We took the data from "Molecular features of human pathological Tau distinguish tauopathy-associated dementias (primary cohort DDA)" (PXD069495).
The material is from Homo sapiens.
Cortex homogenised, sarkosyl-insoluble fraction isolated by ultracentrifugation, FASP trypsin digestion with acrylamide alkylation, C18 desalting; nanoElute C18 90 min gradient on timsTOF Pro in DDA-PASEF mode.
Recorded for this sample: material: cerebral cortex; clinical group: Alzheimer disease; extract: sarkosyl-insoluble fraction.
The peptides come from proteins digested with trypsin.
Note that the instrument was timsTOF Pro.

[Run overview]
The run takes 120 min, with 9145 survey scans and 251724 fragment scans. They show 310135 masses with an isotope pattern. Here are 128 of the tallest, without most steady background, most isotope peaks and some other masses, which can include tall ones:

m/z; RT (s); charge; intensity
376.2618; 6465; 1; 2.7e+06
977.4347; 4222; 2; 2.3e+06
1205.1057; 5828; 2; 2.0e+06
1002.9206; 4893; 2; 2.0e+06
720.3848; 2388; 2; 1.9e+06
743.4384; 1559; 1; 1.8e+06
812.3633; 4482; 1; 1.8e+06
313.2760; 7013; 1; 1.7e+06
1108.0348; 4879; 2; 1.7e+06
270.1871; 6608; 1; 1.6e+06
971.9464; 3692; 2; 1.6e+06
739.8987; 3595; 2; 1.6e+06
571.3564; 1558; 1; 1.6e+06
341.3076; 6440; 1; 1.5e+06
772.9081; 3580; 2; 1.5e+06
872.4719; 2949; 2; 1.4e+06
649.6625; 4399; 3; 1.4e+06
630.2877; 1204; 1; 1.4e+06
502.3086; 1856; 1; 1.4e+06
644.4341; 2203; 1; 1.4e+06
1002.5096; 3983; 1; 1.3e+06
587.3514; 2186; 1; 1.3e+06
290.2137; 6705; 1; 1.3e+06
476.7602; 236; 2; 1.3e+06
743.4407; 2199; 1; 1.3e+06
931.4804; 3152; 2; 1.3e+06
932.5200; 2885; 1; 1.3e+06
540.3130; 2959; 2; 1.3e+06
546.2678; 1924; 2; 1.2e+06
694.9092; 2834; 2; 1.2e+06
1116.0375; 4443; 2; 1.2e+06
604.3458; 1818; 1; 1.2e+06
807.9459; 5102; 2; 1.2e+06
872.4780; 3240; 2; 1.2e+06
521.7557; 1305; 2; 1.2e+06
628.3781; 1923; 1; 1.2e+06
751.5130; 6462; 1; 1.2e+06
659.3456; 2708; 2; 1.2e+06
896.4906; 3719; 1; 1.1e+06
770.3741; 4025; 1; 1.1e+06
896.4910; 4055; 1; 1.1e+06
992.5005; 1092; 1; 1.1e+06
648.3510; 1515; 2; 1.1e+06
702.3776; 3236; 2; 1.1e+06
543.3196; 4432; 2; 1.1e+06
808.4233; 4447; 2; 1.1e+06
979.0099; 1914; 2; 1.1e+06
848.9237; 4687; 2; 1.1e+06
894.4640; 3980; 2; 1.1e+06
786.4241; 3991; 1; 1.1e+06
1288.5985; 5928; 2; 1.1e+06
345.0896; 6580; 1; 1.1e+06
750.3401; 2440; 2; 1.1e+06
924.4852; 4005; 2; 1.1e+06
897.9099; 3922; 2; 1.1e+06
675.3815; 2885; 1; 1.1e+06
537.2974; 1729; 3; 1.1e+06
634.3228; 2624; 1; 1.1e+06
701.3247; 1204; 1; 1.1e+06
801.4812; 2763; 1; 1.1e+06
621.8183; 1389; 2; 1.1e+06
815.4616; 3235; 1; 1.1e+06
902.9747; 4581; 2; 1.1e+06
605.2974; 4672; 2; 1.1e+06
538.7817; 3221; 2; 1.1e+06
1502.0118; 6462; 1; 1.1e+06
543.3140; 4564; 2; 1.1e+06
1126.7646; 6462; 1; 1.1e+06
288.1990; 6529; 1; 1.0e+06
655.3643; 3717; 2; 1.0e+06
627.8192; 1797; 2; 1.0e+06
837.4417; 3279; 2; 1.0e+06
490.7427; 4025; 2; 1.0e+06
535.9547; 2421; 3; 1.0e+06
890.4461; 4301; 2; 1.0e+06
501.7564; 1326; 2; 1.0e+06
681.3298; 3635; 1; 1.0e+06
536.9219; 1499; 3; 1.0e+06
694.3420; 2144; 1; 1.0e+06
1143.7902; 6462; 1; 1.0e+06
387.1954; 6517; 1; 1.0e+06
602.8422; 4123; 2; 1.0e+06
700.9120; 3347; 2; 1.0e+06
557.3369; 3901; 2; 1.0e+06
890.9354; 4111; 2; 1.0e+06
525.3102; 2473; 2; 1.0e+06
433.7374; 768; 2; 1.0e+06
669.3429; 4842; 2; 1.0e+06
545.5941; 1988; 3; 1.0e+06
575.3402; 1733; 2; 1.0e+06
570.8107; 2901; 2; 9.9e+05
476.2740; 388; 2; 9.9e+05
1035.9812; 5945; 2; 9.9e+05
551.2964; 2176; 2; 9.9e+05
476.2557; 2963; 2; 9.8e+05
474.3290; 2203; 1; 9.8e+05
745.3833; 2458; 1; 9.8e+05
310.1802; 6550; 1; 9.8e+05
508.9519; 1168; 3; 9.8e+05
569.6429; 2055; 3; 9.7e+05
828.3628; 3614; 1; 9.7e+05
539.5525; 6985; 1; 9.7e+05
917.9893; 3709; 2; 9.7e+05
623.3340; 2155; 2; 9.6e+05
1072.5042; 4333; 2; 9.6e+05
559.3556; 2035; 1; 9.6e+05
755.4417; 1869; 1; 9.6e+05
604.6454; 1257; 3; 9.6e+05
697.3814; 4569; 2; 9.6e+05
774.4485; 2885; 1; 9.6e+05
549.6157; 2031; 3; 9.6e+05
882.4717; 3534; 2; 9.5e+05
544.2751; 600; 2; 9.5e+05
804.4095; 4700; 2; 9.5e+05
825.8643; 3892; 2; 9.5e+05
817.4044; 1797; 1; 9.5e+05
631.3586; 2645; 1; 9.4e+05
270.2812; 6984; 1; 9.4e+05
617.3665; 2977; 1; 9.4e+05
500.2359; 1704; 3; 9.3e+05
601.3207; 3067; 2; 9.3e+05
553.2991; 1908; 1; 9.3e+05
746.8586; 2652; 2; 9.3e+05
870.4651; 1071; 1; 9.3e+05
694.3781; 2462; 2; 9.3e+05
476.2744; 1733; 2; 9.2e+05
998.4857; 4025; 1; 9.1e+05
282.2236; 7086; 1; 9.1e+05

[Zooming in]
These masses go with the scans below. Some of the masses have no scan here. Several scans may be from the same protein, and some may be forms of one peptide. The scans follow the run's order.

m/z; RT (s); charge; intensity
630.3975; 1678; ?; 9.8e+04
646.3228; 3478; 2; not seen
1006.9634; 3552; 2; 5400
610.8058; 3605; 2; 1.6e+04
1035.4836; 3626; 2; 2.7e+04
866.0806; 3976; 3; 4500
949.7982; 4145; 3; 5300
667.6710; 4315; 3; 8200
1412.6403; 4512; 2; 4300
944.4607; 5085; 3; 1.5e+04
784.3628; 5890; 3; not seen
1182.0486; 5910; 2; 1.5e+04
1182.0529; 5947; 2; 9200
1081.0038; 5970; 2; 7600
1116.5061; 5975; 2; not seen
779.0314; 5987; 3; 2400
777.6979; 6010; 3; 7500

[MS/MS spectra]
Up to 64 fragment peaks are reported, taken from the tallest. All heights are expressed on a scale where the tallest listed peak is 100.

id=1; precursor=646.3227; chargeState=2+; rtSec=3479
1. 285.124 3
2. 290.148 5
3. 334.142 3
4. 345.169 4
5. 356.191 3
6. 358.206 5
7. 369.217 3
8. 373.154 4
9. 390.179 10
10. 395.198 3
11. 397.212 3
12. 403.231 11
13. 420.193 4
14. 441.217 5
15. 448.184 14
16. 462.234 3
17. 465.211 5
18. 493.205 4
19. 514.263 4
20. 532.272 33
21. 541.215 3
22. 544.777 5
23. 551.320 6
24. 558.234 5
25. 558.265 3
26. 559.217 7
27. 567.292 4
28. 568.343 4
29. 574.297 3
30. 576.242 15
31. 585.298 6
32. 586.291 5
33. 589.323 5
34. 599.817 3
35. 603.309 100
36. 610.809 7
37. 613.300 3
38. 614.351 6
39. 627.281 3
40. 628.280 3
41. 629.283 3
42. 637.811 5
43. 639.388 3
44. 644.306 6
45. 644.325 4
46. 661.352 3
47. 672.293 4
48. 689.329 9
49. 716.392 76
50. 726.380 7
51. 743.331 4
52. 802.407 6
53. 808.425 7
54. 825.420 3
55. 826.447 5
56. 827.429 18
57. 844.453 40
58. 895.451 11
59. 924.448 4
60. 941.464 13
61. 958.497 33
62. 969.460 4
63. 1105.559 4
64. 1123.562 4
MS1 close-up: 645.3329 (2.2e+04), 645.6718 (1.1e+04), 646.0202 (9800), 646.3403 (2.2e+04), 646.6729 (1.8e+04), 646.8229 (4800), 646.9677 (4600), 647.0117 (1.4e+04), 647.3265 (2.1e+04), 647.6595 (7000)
Likeliest peptide: ADFNQLAELDR (confident)
Peak labels: 603.31: y5; 716.39: y6; 844.45: y7; 532.27: y4; 958.50: y8; 827.43: y7-NH3; 576.24: b5; 448.18: b4; 941.46: y8-NH3; 403.23: y3; 390.18: int(FNQ); 689.33: b6; 559.22: b5-NH3; 610.81: y10²⁺; 585.30: y5-H2O; 558.23: b5-H2O; 586.29: y5-NH3; 637.81: prec-NH3²⁺; 544.78: y9-NH3²⁺; 826.45: y7-H2O; 290.15: y2; 514.26: y4-H2O; 743.33: b7-NH3; 1105.56: y9; 672.29: b6-NH3; 356.19: int(NQL); 334.14: b3

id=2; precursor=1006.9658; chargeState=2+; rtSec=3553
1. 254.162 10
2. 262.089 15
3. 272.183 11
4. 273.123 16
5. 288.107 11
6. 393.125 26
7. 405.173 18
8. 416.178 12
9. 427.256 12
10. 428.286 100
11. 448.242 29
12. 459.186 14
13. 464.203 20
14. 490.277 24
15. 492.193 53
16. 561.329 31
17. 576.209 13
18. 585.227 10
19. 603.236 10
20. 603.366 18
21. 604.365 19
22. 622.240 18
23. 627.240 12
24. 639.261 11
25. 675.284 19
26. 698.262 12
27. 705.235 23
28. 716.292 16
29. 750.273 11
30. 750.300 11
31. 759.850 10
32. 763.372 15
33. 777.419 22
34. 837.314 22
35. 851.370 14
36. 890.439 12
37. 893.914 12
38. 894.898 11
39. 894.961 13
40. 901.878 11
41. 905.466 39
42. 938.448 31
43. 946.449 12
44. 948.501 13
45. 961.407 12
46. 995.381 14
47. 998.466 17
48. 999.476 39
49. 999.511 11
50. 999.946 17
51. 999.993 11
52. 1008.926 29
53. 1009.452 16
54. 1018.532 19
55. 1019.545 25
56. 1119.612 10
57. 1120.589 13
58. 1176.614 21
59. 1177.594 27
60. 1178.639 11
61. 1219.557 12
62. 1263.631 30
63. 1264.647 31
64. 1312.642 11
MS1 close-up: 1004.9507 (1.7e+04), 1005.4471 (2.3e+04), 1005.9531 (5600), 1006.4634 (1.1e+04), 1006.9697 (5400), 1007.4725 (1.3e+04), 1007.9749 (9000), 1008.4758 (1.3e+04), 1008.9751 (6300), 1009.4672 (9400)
Likeliest peptide: SC(+71.04)MVEESGTLESQLEATK (confident)
Peak labels: 492.19: b4; 905.47: y8; 561.33: y5; 1263.63: y12; 448.24: y4; 393.13: b3; 837.31: b7; 1176.61: y11; 464.20: a4; 1018.53: y9; 998.47: prec-NH3²⁺; 262.09: b2; 995.38: b9; 750.27: b6; 603.24: b5-H2O

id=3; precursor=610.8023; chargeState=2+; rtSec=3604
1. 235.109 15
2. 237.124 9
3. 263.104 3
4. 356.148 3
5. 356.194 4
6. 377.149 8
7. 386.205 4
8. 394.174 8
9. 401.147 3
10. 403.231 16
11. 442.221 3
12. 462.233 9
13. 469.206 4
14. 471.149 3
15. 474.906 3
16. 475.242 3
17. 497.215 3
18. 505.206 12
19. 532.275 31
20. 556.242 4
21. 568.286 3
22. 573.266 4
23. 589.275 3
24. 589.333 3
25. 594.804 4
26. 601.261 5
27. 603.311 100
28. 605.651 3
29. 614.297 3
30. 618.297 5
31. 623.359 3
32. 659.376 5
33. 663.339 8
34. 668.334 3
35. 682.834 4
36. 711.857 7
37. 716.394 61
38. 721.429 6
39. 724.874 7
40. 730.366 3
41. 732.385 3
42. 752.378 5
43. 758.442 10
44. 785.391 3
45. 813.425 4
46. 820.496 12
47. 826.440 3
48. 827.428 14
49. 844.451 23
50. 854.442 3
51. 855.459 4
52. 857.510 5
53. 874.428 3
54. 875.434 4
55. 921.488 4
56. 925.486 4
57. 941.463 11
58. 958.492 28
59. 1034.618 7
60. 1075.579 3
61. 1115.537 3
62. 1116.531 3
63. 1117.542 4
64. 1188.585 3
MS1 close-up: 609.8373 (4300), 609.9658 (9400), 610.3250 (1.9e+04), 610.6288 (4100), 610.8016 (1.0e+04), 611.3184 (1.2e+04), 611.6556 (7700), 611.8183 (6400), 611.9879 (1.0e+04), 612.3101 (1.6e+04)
Compared with scan 1, the neutral mass is about 71.04 Da lighter. The peaks in common include that scan's y3, y4, y5, y6, y7 and y8. Shifted by that mass: scan 1's b3 to 263.10 (b2 here), b4 to 377.15 (b3 here), b5 to 505.21 (b4 here), b6 to 618.30 (b5 here).
Likeliest peptide: DFNQLAELDR (confident)
Peak labels: 603.31: y5; 716.39: y6; 532.28: y4; 958.49: y8; 844.45: y7; 403.23: y3; 235.11: a2; 827.43: y7-NH3; 505.21: b4; 941.46: y8-NH3; 377.15: b3; 601.26: b5-NH3; 618.30: b5; 386.21: y3-NH3; 356.19: int(NQL); 263.10: b2; 826.44: y7-H2O

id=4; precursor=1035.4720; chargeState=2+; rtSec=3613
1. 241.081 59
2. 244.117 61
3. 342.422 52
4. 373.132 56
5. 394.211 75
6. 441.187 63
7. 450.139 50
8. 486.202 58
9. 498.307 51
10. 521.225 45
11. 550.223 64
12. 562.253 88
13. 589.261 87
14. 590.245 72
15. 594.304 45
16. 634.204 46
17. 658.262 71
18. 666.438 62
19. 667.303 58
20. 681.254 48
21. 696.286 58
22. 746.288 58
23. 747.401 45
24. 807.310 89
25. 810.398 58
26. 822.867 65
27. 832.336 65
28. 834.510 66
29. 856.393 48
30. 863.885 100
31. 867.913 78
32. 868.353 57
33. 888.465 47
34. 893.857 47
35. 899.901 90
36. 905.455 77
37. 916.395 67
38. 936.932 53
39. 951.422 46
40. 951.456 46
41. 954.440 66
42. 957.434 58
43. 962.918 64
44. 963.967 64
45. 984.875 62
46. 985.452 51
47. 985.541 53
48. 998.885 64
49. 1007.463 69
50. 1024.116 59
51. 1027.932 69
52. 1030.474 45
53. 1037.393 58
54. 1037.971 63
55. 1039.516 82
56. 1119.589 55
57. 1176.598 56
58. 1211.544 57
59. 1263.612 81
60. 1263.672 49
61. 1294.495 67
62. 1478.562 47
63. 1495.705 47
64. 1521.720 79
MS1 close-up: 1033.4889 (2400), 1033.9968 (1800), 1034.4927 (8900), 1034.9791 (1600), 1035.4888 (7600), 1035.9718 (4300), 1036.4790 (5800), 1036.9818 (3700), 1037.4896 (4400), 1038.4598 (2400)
Against scan 2, this peptide measures about 57.01 Da heavier. Shared peaks include that scan's y8 and y11. Shifted by that mass: scan 2's b3 to 450.14 (b4 here).
Likeliest peptide: GSC(+71.04)MVEESGTLESQLEATK (tentative)
Peak labels: 807.31: b7; 1521.72: y14; 867.91: y16-NH3²⁺; 905.46: y8; 954.44: y17-H2O²⁺; 1176.60: y11; 1119.59: y10; 450.14: b4

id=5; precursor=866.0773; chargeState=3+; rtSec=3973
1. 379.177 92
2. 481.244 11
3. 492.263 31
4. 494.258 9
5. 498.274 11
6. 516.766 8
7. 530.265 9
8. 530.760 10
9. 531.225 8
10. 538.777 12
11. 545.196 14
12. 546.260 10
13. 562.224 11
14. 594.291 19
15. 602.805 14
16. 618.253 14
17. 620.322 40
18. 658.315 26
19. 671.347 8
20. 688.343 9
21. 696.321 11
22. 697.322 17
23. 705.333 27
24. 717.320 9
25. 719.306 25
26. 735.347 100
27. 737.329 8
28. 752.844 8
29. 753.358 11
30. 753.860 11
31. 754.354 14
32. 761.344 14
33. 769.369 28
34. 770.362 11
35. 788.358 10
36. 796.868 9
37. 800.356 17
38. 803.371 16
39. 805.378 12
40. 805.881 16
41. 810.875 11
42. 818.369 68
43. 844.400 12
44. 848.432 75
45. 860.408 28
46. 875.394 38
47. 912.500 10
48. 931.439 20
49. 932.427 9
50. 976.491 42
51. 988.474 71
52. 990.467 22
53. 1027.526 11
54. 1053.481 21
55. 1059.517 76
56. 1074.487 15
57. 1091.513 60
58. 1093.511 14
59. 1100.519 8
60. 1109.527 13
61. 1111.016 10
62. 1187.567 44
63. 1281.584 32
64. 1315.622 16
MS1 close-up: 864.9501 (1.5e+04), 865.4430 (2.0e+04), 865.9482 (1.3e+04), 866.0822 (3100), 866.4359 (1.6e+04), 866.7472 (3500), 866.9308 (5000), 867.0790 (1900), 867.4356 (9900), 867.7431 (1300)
Likeliest peptide: YTEHSTVGLAQQW(+3.99)DQLDQLGM(+15.99)R (fairly confident)
Peak labels: 735.35: y6; 379.18: y3; 1059.52: b10; 848.43: y7; 988.47: b9; 818.37: b7; 1091.51: y9; 1187.57: b11; 976.49: y8; 620.32: y5; 875.39: b8; 1281.58: y10; 492.26: y4; 769.37: y12²⁺; 860.41: prec-NH3³⁺; 705.33: y11²⁺; 658.32: b12²⁺; 719.31: b6; 931.44: b16²⁺; 594.29: b11²⁺; 800.36: b7-H2O; 1315.62: b12; 1074.49: y9-NH3; 1093.51: y19-NH3²⁺; 618.25: b5; 1109.53: b19²⁺; 810.88: b14²⁺; 562.22: int(QQW(+3.99)D); 753.86: b13²⁺ iso1; 696.32: y11-H2O²⁺; 753.36: b13²⁺; 546.26: y9²⁺; 530.27: b10²⁺; 531.23: b4; 1100.52: b19-H2O²⁺; 671.35: y6-CH4SO

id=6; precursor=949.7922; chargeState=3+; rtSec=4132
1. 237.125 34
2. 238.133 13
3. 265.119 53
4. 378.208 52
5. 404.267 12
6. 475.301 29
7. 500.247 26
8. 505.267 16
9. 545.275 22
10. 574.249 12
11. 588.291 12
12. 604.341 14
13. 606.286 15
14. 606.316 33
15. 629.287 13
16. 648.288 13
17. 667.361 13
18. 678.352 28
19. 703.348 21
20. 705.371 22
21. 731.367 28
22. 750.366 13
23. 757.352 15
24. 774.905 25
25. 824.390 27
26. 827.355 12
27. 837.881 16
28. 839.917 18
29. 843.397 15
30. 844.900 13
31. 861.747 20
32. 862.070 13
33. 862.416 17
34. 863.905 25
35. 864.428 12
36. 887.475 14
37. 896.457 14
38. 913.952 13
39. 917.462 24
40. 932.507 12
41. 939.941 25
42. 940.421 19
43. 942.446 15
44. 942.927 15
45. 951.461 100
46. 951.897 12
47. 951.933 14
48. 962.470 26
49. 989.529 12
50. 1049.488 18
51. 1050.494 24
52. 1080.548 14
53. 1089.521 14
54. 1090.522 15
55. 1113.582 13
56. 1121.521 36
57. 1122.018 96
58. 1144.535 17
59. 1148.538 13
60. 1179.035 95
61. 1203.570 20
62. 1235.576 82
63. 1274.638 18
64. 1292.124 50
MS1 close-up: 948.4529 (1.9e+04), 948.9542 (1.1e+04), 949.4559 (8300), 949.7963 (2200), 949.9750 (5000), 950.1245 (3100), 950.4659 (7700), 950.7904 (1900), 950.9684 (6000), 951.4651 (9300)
Likeliest peptide: TYLLDGSC(+71.04)M(+15.99)VEESGTLESQLEATKR (fairly confident)
Peak labels: 1179.04: y21²⁺; 1235.58: y22²⁺; 265.12: b2; 378.21: b3; 1292.12: y23²⁺; 1121.52: y20²⁺; 237.13: a2; 606.32: b5; 475.30: y4; 962.47: y17²⁺; 774.91: y14²⁺; 1203.57: y22-CH4SO²⁺; 861.75: y23³⁺; 1049.49: y18²⁺; 505.27: int(YLLD); 604.34: y5; 1089.52: y20-CH4SO²⁺; 750.37: b7; 932.51: y8; 404.27: y3

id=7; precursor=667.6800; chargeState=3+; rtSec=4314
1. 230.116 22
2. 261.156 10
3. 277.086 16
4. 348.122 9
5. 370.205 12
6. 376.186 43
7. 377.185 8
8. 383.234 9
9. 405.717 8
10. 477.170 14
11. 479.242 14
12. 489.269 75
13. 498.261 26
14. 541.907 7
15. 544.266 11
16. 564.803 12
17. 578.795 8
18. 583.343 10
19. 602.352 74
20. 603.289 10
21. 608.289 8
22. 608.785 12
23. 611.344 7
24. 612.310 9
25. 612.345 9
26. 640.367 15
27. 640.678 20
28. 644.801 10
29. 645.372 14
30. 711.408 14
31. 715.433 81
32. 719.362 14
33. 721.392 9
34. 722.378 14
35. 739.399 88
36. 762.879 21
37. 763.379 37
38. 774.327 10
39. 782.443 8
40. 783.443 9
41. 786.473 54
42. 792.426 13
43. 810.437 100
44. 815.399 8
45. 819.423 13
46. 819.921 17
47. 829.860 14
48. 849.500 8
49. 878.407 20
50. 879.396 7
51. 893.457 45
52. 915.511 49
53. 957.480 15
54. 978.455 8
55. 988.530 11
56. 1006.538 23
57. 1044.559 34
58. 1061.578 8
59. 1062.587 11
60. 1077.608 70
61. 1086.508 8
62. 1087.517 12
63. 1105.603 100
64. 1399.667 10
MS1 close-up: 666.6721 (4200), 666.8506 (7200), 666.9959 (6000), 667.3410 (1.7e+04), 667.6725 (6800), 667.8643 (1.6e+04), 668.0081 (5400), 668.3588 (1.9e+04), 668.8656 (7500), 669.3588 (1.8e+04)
Likeliest peptide: none found

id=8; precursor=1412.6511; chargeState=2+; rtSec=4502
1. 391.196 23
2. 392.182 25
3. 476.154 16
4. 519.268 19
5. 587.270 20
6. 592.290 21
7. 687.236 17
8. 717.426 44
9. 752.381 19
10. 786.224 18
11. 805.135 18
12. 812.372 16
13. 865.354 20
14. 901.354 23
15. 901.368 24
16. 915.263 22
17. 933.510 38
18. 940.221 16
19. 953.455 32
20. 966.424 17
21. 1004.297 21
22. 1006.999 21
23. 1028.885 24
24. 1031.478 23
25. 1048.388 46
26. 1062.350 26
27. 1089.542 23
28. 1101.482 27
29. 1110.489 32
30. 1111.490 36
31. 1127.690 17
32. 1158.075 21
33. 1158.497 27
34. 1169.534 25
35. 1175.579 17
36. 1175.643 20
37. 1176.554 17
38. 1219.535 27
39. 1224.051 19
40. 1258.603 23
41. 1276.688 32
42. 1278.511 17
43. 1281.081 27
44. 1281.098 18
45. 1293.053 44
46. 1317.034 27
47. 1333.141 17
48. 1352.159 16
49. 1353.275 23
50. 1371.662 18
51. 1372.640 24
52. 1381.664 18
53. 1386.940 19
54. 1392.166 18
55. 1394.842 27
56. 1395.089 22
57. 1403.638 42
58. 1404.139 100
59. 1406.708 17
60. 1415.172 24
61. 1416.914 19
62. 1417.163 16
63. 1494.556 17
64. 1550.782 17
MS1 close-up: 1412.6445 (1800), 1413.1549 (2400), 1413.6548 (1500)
Likeliest peptide: TYLLDGSC(+47.98)M(+15.99)VEESGTLESQLEATKR (doubtful) / PGGEPSPEGTTGQSYNQYSQRYHQR (doubtful)
Peak labels (first sequence): 1404.14: prec-NH3²⁺; 1048.39: b9; 717.43: y6; 1403.64: prec-H2O²⁺; 953.46: y17-H2O²⁺; 1101.48: y20-NH3²⁺; 1158.50: y21-H2O²⁺; 901.35: b8; 1224.05: y22²⁺

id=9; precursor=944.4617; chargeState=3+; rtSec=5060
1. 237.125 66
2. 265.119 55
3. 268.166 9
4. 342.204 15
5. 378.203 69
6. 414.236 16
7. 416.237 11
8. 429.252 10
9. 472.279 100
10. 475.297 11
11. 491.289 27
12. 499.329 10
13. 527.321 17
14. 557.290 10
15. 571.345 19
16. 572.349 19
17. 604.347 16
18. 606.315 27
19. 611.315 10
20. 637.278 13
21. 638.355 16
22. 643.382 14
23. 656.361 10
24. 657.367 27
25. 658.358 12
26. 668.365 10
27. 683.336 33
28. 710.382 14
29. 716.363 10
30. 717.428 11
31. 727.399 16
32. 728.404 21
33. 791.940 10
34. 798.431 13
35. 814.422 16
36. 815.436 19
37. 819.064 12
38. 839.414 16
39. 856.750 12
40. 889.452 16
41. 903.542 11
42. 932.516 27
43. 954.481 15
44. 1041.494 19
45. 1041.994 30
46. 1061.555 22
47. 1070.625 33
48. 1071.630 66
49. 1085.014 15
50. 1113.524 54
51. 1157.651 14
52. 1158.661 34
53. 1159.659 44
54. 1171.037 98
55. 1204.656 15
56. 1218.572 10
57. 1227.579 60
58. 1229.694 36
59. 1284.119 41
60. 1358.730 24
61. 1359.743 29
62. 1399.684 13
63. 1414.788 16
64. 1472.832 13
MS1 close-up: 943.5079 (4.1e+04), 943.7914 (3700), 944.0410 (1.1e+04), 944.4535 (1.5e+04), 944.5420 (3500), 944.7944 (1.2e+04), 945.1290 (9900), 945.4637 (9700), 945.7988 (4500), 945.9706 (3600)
Against scan 6, this peptide measures about 15.99 Da lighter. Shared peaks include scan 6's b2, b3, b5, y4, y5 and y8. Shifted by that mass, divided by the ion's charge: that scan's y17²⁺ to 954.48, y18²⁺ to 1041.49, y20²⁺ to 1113.52, y21²⁺ to 1171.04, y22²⁺ to 1227.58.
Likeliest peptide: TYLLDGSC(+71.04)MVEESGTLESQLEATKR (confident)
Peak labels: 1171.04: y21²⁺; 378.20: b3; 237.13: a2; 1227.58: y22²⁺; 265.12: b2; 1113.52: y20²⁺; 1284.12: y23²⁺; 1041.99: y18²⁺ iso1; 606.32: b5; 932.52: y8; 491.29: b4; 1061.56: y9; 1041.49: y18²⁺; 604.35: y5; 839.41: y15²⁺; 414.24: y7-H2O²⁺; 638.36: y11²⁺; 1085.01: y19²⁺; 954.48: y17²⁺; 342.20: int(LLD); 710.38: y13²⁺; 658.36: y12-NH3²⁺; 475.30: y4; 717.43: y6; 1218.57: y22-H2O²⁺

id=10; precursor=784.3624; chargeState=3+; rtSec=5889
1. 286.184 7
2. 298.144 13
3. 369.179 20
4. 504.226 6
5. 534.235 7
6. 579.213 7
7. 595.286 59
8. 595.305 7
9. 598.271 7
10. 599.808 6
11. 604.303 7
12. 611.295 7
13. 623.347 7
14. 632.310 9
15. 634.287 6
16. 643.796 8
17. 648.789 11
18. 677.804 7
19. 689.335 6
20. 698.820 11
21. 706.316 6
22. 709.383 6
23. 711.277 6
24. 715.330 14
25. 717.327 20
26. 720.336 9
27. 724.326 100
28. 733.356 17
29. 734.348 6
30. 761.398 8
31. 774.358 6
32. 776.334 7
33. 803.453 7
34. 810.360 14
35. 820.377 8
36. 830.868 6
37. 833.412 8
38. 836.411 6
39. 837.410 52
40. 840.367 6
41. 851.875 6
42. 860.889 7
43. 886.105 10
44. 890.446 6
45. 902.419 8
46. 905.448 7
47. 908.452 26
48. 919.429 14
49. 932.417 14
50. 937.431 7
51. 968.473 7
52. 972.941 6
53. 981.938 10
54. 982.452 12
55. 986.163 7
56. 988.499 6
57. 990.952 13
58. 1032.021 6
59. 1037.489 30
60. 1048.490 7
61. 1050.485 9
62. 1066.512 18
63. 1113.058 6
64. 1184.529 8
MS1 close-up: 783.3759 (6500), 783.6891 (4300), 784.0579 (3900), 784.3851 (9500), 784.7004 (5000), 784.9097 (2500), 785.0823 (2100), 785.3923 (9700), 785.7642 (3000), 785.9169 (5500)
Likeliest peptide: VASNPYTWFTM(+15.99)EALEETW(+3.99)R (fairly confident)
Peak labels: 724.33: y5; 595.29: y4; 837.41: y6; 1037.49: y8; 908.45: y7; 1066.51: b9; 733.36: b7; 715.33: b7-H2O; 919.43: b8; 298.14: y4²⁺; 981.94: y15-NH3²⁺; 632.31: b6; 1184.53: y9; 902.42: b8-NH3; 820.38: y6-NH3; 1048.49: b9-H2O; 598.27: int(YTWF); 634.29: y10-H2O²⁺; 706.32: y5-H2O; 890.45: y7-H2O; 851.88: y13-NH3²⁺

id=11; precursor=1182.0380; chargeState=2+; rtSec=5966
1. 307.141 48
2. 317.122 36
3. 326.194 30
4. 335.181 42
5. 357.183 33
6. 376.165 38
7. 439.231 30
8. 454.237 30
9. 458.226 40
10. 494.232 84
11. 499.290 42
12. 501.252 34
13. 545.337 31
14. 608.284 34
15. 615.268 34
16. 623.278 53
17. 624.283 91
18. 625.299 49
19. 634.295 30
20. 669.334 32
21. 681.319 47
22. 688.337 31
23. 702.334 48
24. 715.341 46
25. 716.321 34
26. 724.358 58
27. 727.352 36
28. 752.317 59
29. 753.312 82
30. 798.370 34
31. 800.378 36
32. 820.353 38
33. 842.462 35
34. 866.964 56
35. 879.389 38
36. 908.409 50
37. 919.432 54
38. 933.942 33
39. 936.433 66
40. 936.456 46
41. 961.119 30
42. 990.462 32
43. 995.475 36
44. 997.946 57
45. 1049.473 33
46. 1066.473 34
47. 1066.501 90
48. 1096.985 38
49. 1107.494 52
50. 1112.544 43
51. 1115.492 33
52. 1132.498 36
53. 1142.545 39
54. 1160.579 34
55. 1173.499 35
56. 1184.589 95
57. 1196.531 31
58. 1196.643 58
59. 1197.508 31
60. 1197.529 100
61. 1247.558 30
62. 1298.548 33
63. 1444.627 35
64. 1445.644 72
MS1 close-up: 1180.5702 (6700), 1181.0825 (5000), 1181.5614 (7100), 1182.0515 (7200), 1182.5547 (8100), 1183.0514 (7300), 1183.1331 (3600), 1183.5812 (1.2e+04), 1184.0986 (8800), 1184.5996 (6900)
Against scan 10, the neutral mass is about 12.00 Da heavier. Recurring here: scan 10's b8 and b9. Shifted by that mass: scan 10's y9 to 1196.53.
Likeliest peptide: VASNPYTWFTMEALEETW(+31.99)R (fairly confident)
Peak labels: 1066.50: b9; 494.23: y3; 936.43: y7; 752.32: y5; 919.43: b8; 623.28: y4; 715.34: b7-H2O; 1096.99: y17²⁺; 376.17: y2-NH3; 1132.50: y18²⁺; 1444.63: y11; 716.32: b7-NH3; 615.27: b6-NH3; 1049.47: b9-NH3; 1196.53: y9

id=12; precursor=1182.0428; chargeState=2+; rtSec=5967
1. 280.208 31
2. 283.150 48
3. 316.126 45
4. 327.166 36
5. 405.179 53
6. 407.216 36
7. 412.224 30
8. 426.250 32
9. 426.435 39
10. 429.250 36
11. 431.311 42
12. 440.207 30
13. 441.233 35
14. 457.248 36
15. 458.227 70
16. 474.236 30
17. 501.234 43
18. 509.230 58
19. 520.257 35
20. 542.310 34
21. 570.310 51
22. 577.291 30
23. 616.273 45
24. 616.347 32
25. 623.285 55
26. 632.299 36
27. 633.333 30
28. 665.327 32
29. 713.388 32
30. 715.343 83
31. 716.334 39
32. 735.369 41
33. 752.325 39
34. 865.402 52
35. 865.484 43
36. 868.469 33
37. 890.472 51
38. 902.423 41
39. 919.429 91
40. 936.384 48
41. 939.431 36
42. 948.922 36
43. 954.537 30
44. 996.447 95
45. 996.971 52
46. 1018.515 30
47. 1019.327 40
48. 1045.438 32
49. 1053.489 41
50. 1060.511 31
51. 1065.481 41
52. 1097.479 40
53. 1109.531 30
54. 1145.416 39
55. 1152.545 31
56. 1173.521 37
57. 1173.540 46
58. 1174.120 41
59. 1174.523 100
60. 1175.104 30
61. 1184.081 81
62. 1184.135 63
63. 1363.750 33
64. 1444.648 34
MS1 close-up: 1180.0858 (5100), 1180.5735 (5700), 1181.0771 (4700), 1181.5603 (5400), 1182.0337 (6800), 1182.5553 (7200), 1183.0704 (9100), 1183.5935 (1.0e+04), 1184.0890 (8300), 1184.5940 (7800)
Likeliest peptide: VASNPYTWFTMEALEETW(+31.99)R (doubtful)
Peak labels: 996.45: y15²⁺; 919.43: b8; 715.34: b7-H2O; 623.29: y4; 865.40: y6; 1065.48: y8; 752.33: y5; 716.33: b7-NH3; 1173.52: prec-NH3²⁺; 632.30: b6; 1444.65: y11

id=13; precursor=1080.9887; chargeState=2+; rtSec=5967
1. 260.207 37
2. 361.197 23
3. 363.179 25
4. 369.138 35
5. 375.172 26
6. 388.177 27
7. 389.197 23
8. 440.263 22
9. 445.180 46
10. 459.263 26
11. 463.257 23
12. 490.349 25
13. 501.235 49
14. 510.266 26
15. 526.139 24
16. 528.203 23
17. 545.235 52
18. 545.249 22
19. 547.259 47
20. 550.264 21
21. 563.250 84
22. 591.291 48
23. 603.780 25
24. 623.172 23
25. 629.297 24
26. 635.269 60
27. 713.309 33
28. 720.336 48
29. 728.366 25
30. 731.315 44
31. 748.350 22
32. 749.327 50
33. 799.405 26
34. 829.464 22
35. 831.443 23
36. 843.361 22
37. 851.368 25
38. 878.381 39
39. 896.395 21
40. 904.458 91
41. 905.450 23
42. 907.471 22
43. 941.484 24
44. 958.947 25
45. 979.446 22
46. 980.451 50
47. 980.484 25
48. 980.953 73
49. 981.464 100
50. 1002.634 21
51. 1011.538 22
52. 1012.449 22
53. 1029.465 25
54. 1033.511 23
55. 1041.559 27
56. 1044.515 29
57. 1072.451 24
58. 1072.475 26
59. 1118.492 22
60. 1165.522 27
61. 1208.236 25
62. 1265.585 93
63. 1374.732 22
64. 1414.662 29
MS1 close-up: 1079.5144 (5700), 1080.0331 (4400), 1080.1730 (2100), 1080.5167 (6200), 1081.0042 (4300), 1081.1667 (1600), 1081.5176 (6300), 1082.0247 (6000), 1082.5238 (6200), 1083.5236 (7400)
Likeliest peptide: SNPYTWFTMEALEETWR (confident)
Peak labels: 981.46: y15²⁺ iso2; 1265.59: y10; 904.46: y7; 563.25: b5; 980.95: y15²⁺ iso1; 545.24: b5-H2O; 749.33: b6; 980.45: y15²⁺; 591.29: y4; 720.34: y5; 445.18: b4-NH3; 731.32: b6-H2O; 878.38: b7-H2O; 1072.48: prec-NH3²⁺; 361.20: y2; 1033.51: y8; 979.45: b8-H2O; 896.40: b7

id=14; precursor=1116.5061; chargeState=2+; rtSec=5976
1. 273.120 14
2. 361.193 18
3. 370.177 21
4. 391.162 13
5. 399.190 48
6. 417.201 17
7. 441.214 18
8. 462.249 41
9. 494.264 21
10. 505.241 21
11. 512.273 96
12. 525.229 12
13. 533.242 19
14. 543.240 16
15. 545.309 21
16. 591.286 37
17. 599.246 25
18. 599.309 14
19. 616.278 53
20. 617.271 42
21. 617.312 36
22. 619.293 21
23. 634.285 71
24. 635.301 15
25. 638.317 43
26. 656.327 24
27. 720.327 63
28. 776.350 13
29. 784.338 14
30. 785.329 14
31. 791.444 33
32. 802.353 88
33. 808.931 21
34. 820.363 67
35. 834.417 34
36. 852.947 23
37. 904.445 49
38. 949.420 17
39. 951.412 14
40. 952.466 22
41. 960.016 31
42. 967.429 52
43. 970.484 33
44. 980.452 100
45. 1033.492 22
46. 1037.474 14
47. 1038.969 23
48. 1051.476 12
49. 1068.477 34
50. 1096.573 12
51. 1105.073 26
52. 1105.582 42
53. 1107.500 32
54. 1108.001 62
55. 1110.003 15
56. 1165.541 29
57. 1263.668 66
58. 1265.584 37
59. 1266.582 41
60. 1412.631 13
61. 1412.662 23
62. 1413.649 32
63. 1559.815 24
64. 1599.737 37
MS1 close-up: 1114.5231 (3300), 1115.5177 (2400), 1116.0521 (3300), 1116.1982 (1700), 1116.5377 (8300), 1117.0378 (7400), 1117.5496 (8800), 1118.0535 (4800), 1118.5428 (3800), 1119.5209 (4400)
Relative to scan 13, the neutral mass is about 71.03 Da heavier. Recurring here: that scan's y2, y4, y5, y7, y8, y10 and y15²⁺. Moved by the same mass: that scan's b5 to 634.29 (b6 here), b6 to 820.36 (b7 here), b7 to 967.43 (b8 here).
Likeliest peptide: ASNPYTWFTMEALEETWR (confident)
Peak labels: 980.45: y15²⁺; 802.35: b7-H2O; 634.29: b6; 820.36: b7; 720.33: y5; 1108.00: prec-NH3²⁺; 616.28: b6-H2O; 967.43: b8; 904.45: y7; 462.25: y3; 1266.58: y10 iso1; 591.29: y4; 1265.58: y10; 1068.48: b9; 1107.50: prec-H2O²⁺; 1412.66: y11; 1033.49: y8; 505.24: a5; 370.18: b4; 533.24: b5; 361.19: y2; 949.42: b8-H2O; 273.12: b3; 1037.47: y16²⁺

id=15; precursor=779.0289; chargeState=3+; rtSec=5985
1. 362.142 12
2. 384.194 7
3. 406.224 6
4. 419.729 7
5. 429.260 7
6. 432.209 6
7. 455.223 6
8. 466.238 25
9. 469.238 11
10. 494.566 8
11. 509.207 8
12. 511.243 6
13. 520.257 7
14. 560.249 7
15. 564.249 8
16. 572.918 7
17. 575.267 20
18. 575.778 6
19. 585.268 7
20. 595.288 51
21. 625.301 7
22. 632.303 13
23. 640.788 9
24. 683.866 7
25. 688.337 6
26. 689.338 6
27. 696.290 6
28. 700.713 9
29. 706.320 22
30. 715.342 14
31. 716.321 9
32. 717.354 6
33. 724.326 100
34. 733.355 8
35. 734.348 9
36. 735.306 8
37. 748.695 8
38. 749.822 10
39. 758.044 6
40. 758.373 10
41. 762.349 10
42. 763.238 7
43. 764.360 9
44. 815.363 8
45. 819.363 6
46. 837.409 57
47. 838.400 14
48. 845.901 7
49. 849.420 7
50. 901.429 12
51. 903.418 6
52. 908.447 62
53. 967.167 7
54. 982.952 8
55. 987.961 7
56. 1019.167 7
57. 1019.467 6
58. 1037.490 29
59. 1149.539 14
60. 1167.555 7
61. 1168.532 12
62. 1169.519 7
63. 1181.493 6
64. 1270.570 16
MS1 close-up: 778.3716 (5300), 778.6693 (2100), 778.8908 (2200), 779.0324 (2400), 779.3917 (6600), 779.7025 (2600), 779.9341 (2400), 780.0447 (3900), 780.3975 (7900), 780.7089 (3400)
Compared with scan 10, the neutral mass is about 16.00 Da lighter. The peaks in common include scan 10's b6, b7, y4, y5, y6, y7 and y8. Shifted by that mass: that scan's y9 to 1168.53.
Likeliest peptide: VASNPYTWFTMEALEETW(+3.99)R (fairly confident)
Peak labels: 724.33: y5; 908.45: y7; 837.41: y6; 595.29: y4; 1037.49: y8; 466.24: y3; 706.32: y5-H2O; 1149.54: b10-H2O; 715.34: b7-H2O; 632.30: b6; 901.43: b8-H2O; 1168.53: y9; 469.24: b5; 716.32: b7-NH3; 733.36: b7; 509.21: int(FTME); 1167.56: b10; 1019.47: y8-H2O

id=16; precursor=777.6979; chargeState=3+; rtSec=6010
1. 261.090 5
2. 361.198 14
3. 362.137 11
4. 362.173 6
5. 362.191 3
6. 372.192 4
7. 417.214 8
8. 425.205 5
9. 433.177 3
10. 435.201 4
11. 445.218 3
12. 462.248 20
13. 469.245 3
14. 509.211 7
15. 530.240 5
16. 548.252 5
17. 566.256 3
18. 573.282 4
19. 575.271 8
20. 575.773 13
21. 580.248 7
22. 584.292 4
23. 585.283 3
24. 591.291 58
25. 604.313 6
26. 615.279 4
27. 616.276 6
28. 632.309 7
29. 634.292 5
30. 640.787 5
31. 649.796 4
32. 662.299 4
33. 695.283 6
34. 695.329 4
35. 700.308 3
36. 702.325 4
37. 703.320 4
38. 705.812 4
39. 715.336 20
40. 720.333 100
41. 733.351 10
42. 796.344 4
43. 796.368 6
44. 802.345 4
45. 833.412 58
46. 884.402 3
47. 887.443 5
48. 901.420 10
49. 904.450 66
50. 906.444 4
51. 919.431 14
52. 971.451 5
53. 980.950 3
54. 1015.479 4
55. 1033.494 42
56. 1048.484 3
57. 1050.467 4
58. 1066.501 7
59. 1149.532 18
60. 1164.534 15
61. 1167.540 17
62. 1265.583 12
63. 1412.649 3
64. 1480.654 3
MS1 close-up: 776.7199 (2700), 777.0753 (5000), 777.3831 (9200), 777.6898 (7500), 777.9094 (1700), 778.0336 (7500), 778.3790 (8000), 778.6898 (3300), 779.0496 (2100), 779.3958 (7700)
Relative to scan 15, this peptide measures about 3.99 Da lighter. The peaks in common include that scan's b5, b6, b7 and b10. Moved by the same mass: scan 15's y3 to 462.25, y4 to 591.29, y5 to 720.33, y6 to 833.41, y7 to 904.45.
Likeliest peptide: VASNPYTWFTMEALEETWR (confident)
Peak labels: 720.33: y5; 904.45: y7; 591.29: y4; 833.41: y6; 1033.49: y8; 715.34: b7-H2O; 462.25: y3; 1149.53: b10-H2O; 1167.54: b10; 1164.53: y9; 361.20: y2; 919.43: b8; 1265.58: y10; 362.14: int(TME); 901.42: b8-H2O; 733.35: b7; 417.21: y6²⁺; 1066.50: b9; 632.31: b6; 362.17: int(PYT); 604.31: a6; 796.37: int(PYTWFT); 261.09: int(ME); 548.25: int(PYTW); 971.45: y15-H2O²⁺; 1015.48: y8-H2O; 573.28: y4-H2O; 615.28: b6-NH3; 435.20: int(TWF); 702.33: y5-H2O; 372.19: b4; 1480.65: b13-H2O; 469.25: b5; 1412.65: y11; 1048.48: b9-H2O; 445.22: y3-NH3; 433.18: int(TMEA)

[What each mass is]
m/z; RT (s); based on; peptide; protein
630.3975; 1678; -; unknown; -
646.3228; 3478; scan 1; ADFNQLAELDR; SPTAN1
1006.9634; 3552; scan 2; SC(+71.04)MVEESGTLESQLEATK; SPTAN1
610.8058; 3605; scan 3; DFNQLAELDR; SPTAN1
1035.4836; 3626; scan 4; GSC(+71.04)MVEESGTLESQLEATK (uncertain); SPTAN1, if the peptide is right
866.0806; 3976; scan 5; YTEHSTVGLAQQW(+3.99)DQLDQLGM(+15.99)R; SPTAN1
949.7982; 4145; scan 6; TYLLDGSC(+71.04)M(+15.99)VEESGTLESQLEATKR; SPTAN1
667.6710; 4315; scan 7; unknown; -
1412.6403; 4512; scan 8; TYLLDGSC(+47.98)M(+15.99)VEESGTLESQLEATKR (only a guess); SPTAN1, if the peptide is right
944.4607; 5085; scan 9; TYLLDGSC(+71.04)MVEESGTLESQLEATKR; SPTAN1
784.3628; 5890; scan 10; VASNPYTWFTM(+15.99)EALEETW(+3.99)R; SPTAN1
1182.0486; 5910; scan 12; VASNPYTWFTMEALEETW(+31.99)R (only a guess); SPTAN1, if the peptide is right
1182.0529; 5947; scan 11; VASNPYTWFTMEALEETW(+31.99)R; SPTAN1
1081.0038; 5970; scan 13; SNPYTWFTMEALEETWR; SPTAN1
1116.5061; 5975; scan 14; ASNPYTWFTMEALEETWR; SPTAN1
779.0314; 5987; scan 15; VASNPYTWFTMEALEETW(+3.99)R; SPTAN1
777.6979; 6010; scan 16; VASNPYTWFTMEALEETWR; SPTAN1

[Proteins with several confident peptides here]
- Scans 1, 2, 3, 5, 6, 9, 10, 11, 13, 14, 15 and 16: 8 peptides of Spectrin alpha chain, non-erythrocytic 1 (SPTAN1, Q13813). These scans cover residues 2145-2155, 2162-2180, 2226-2250 and 2282-2303 of its 2472 residues. Scans 4, 8 and 12 may belong here too.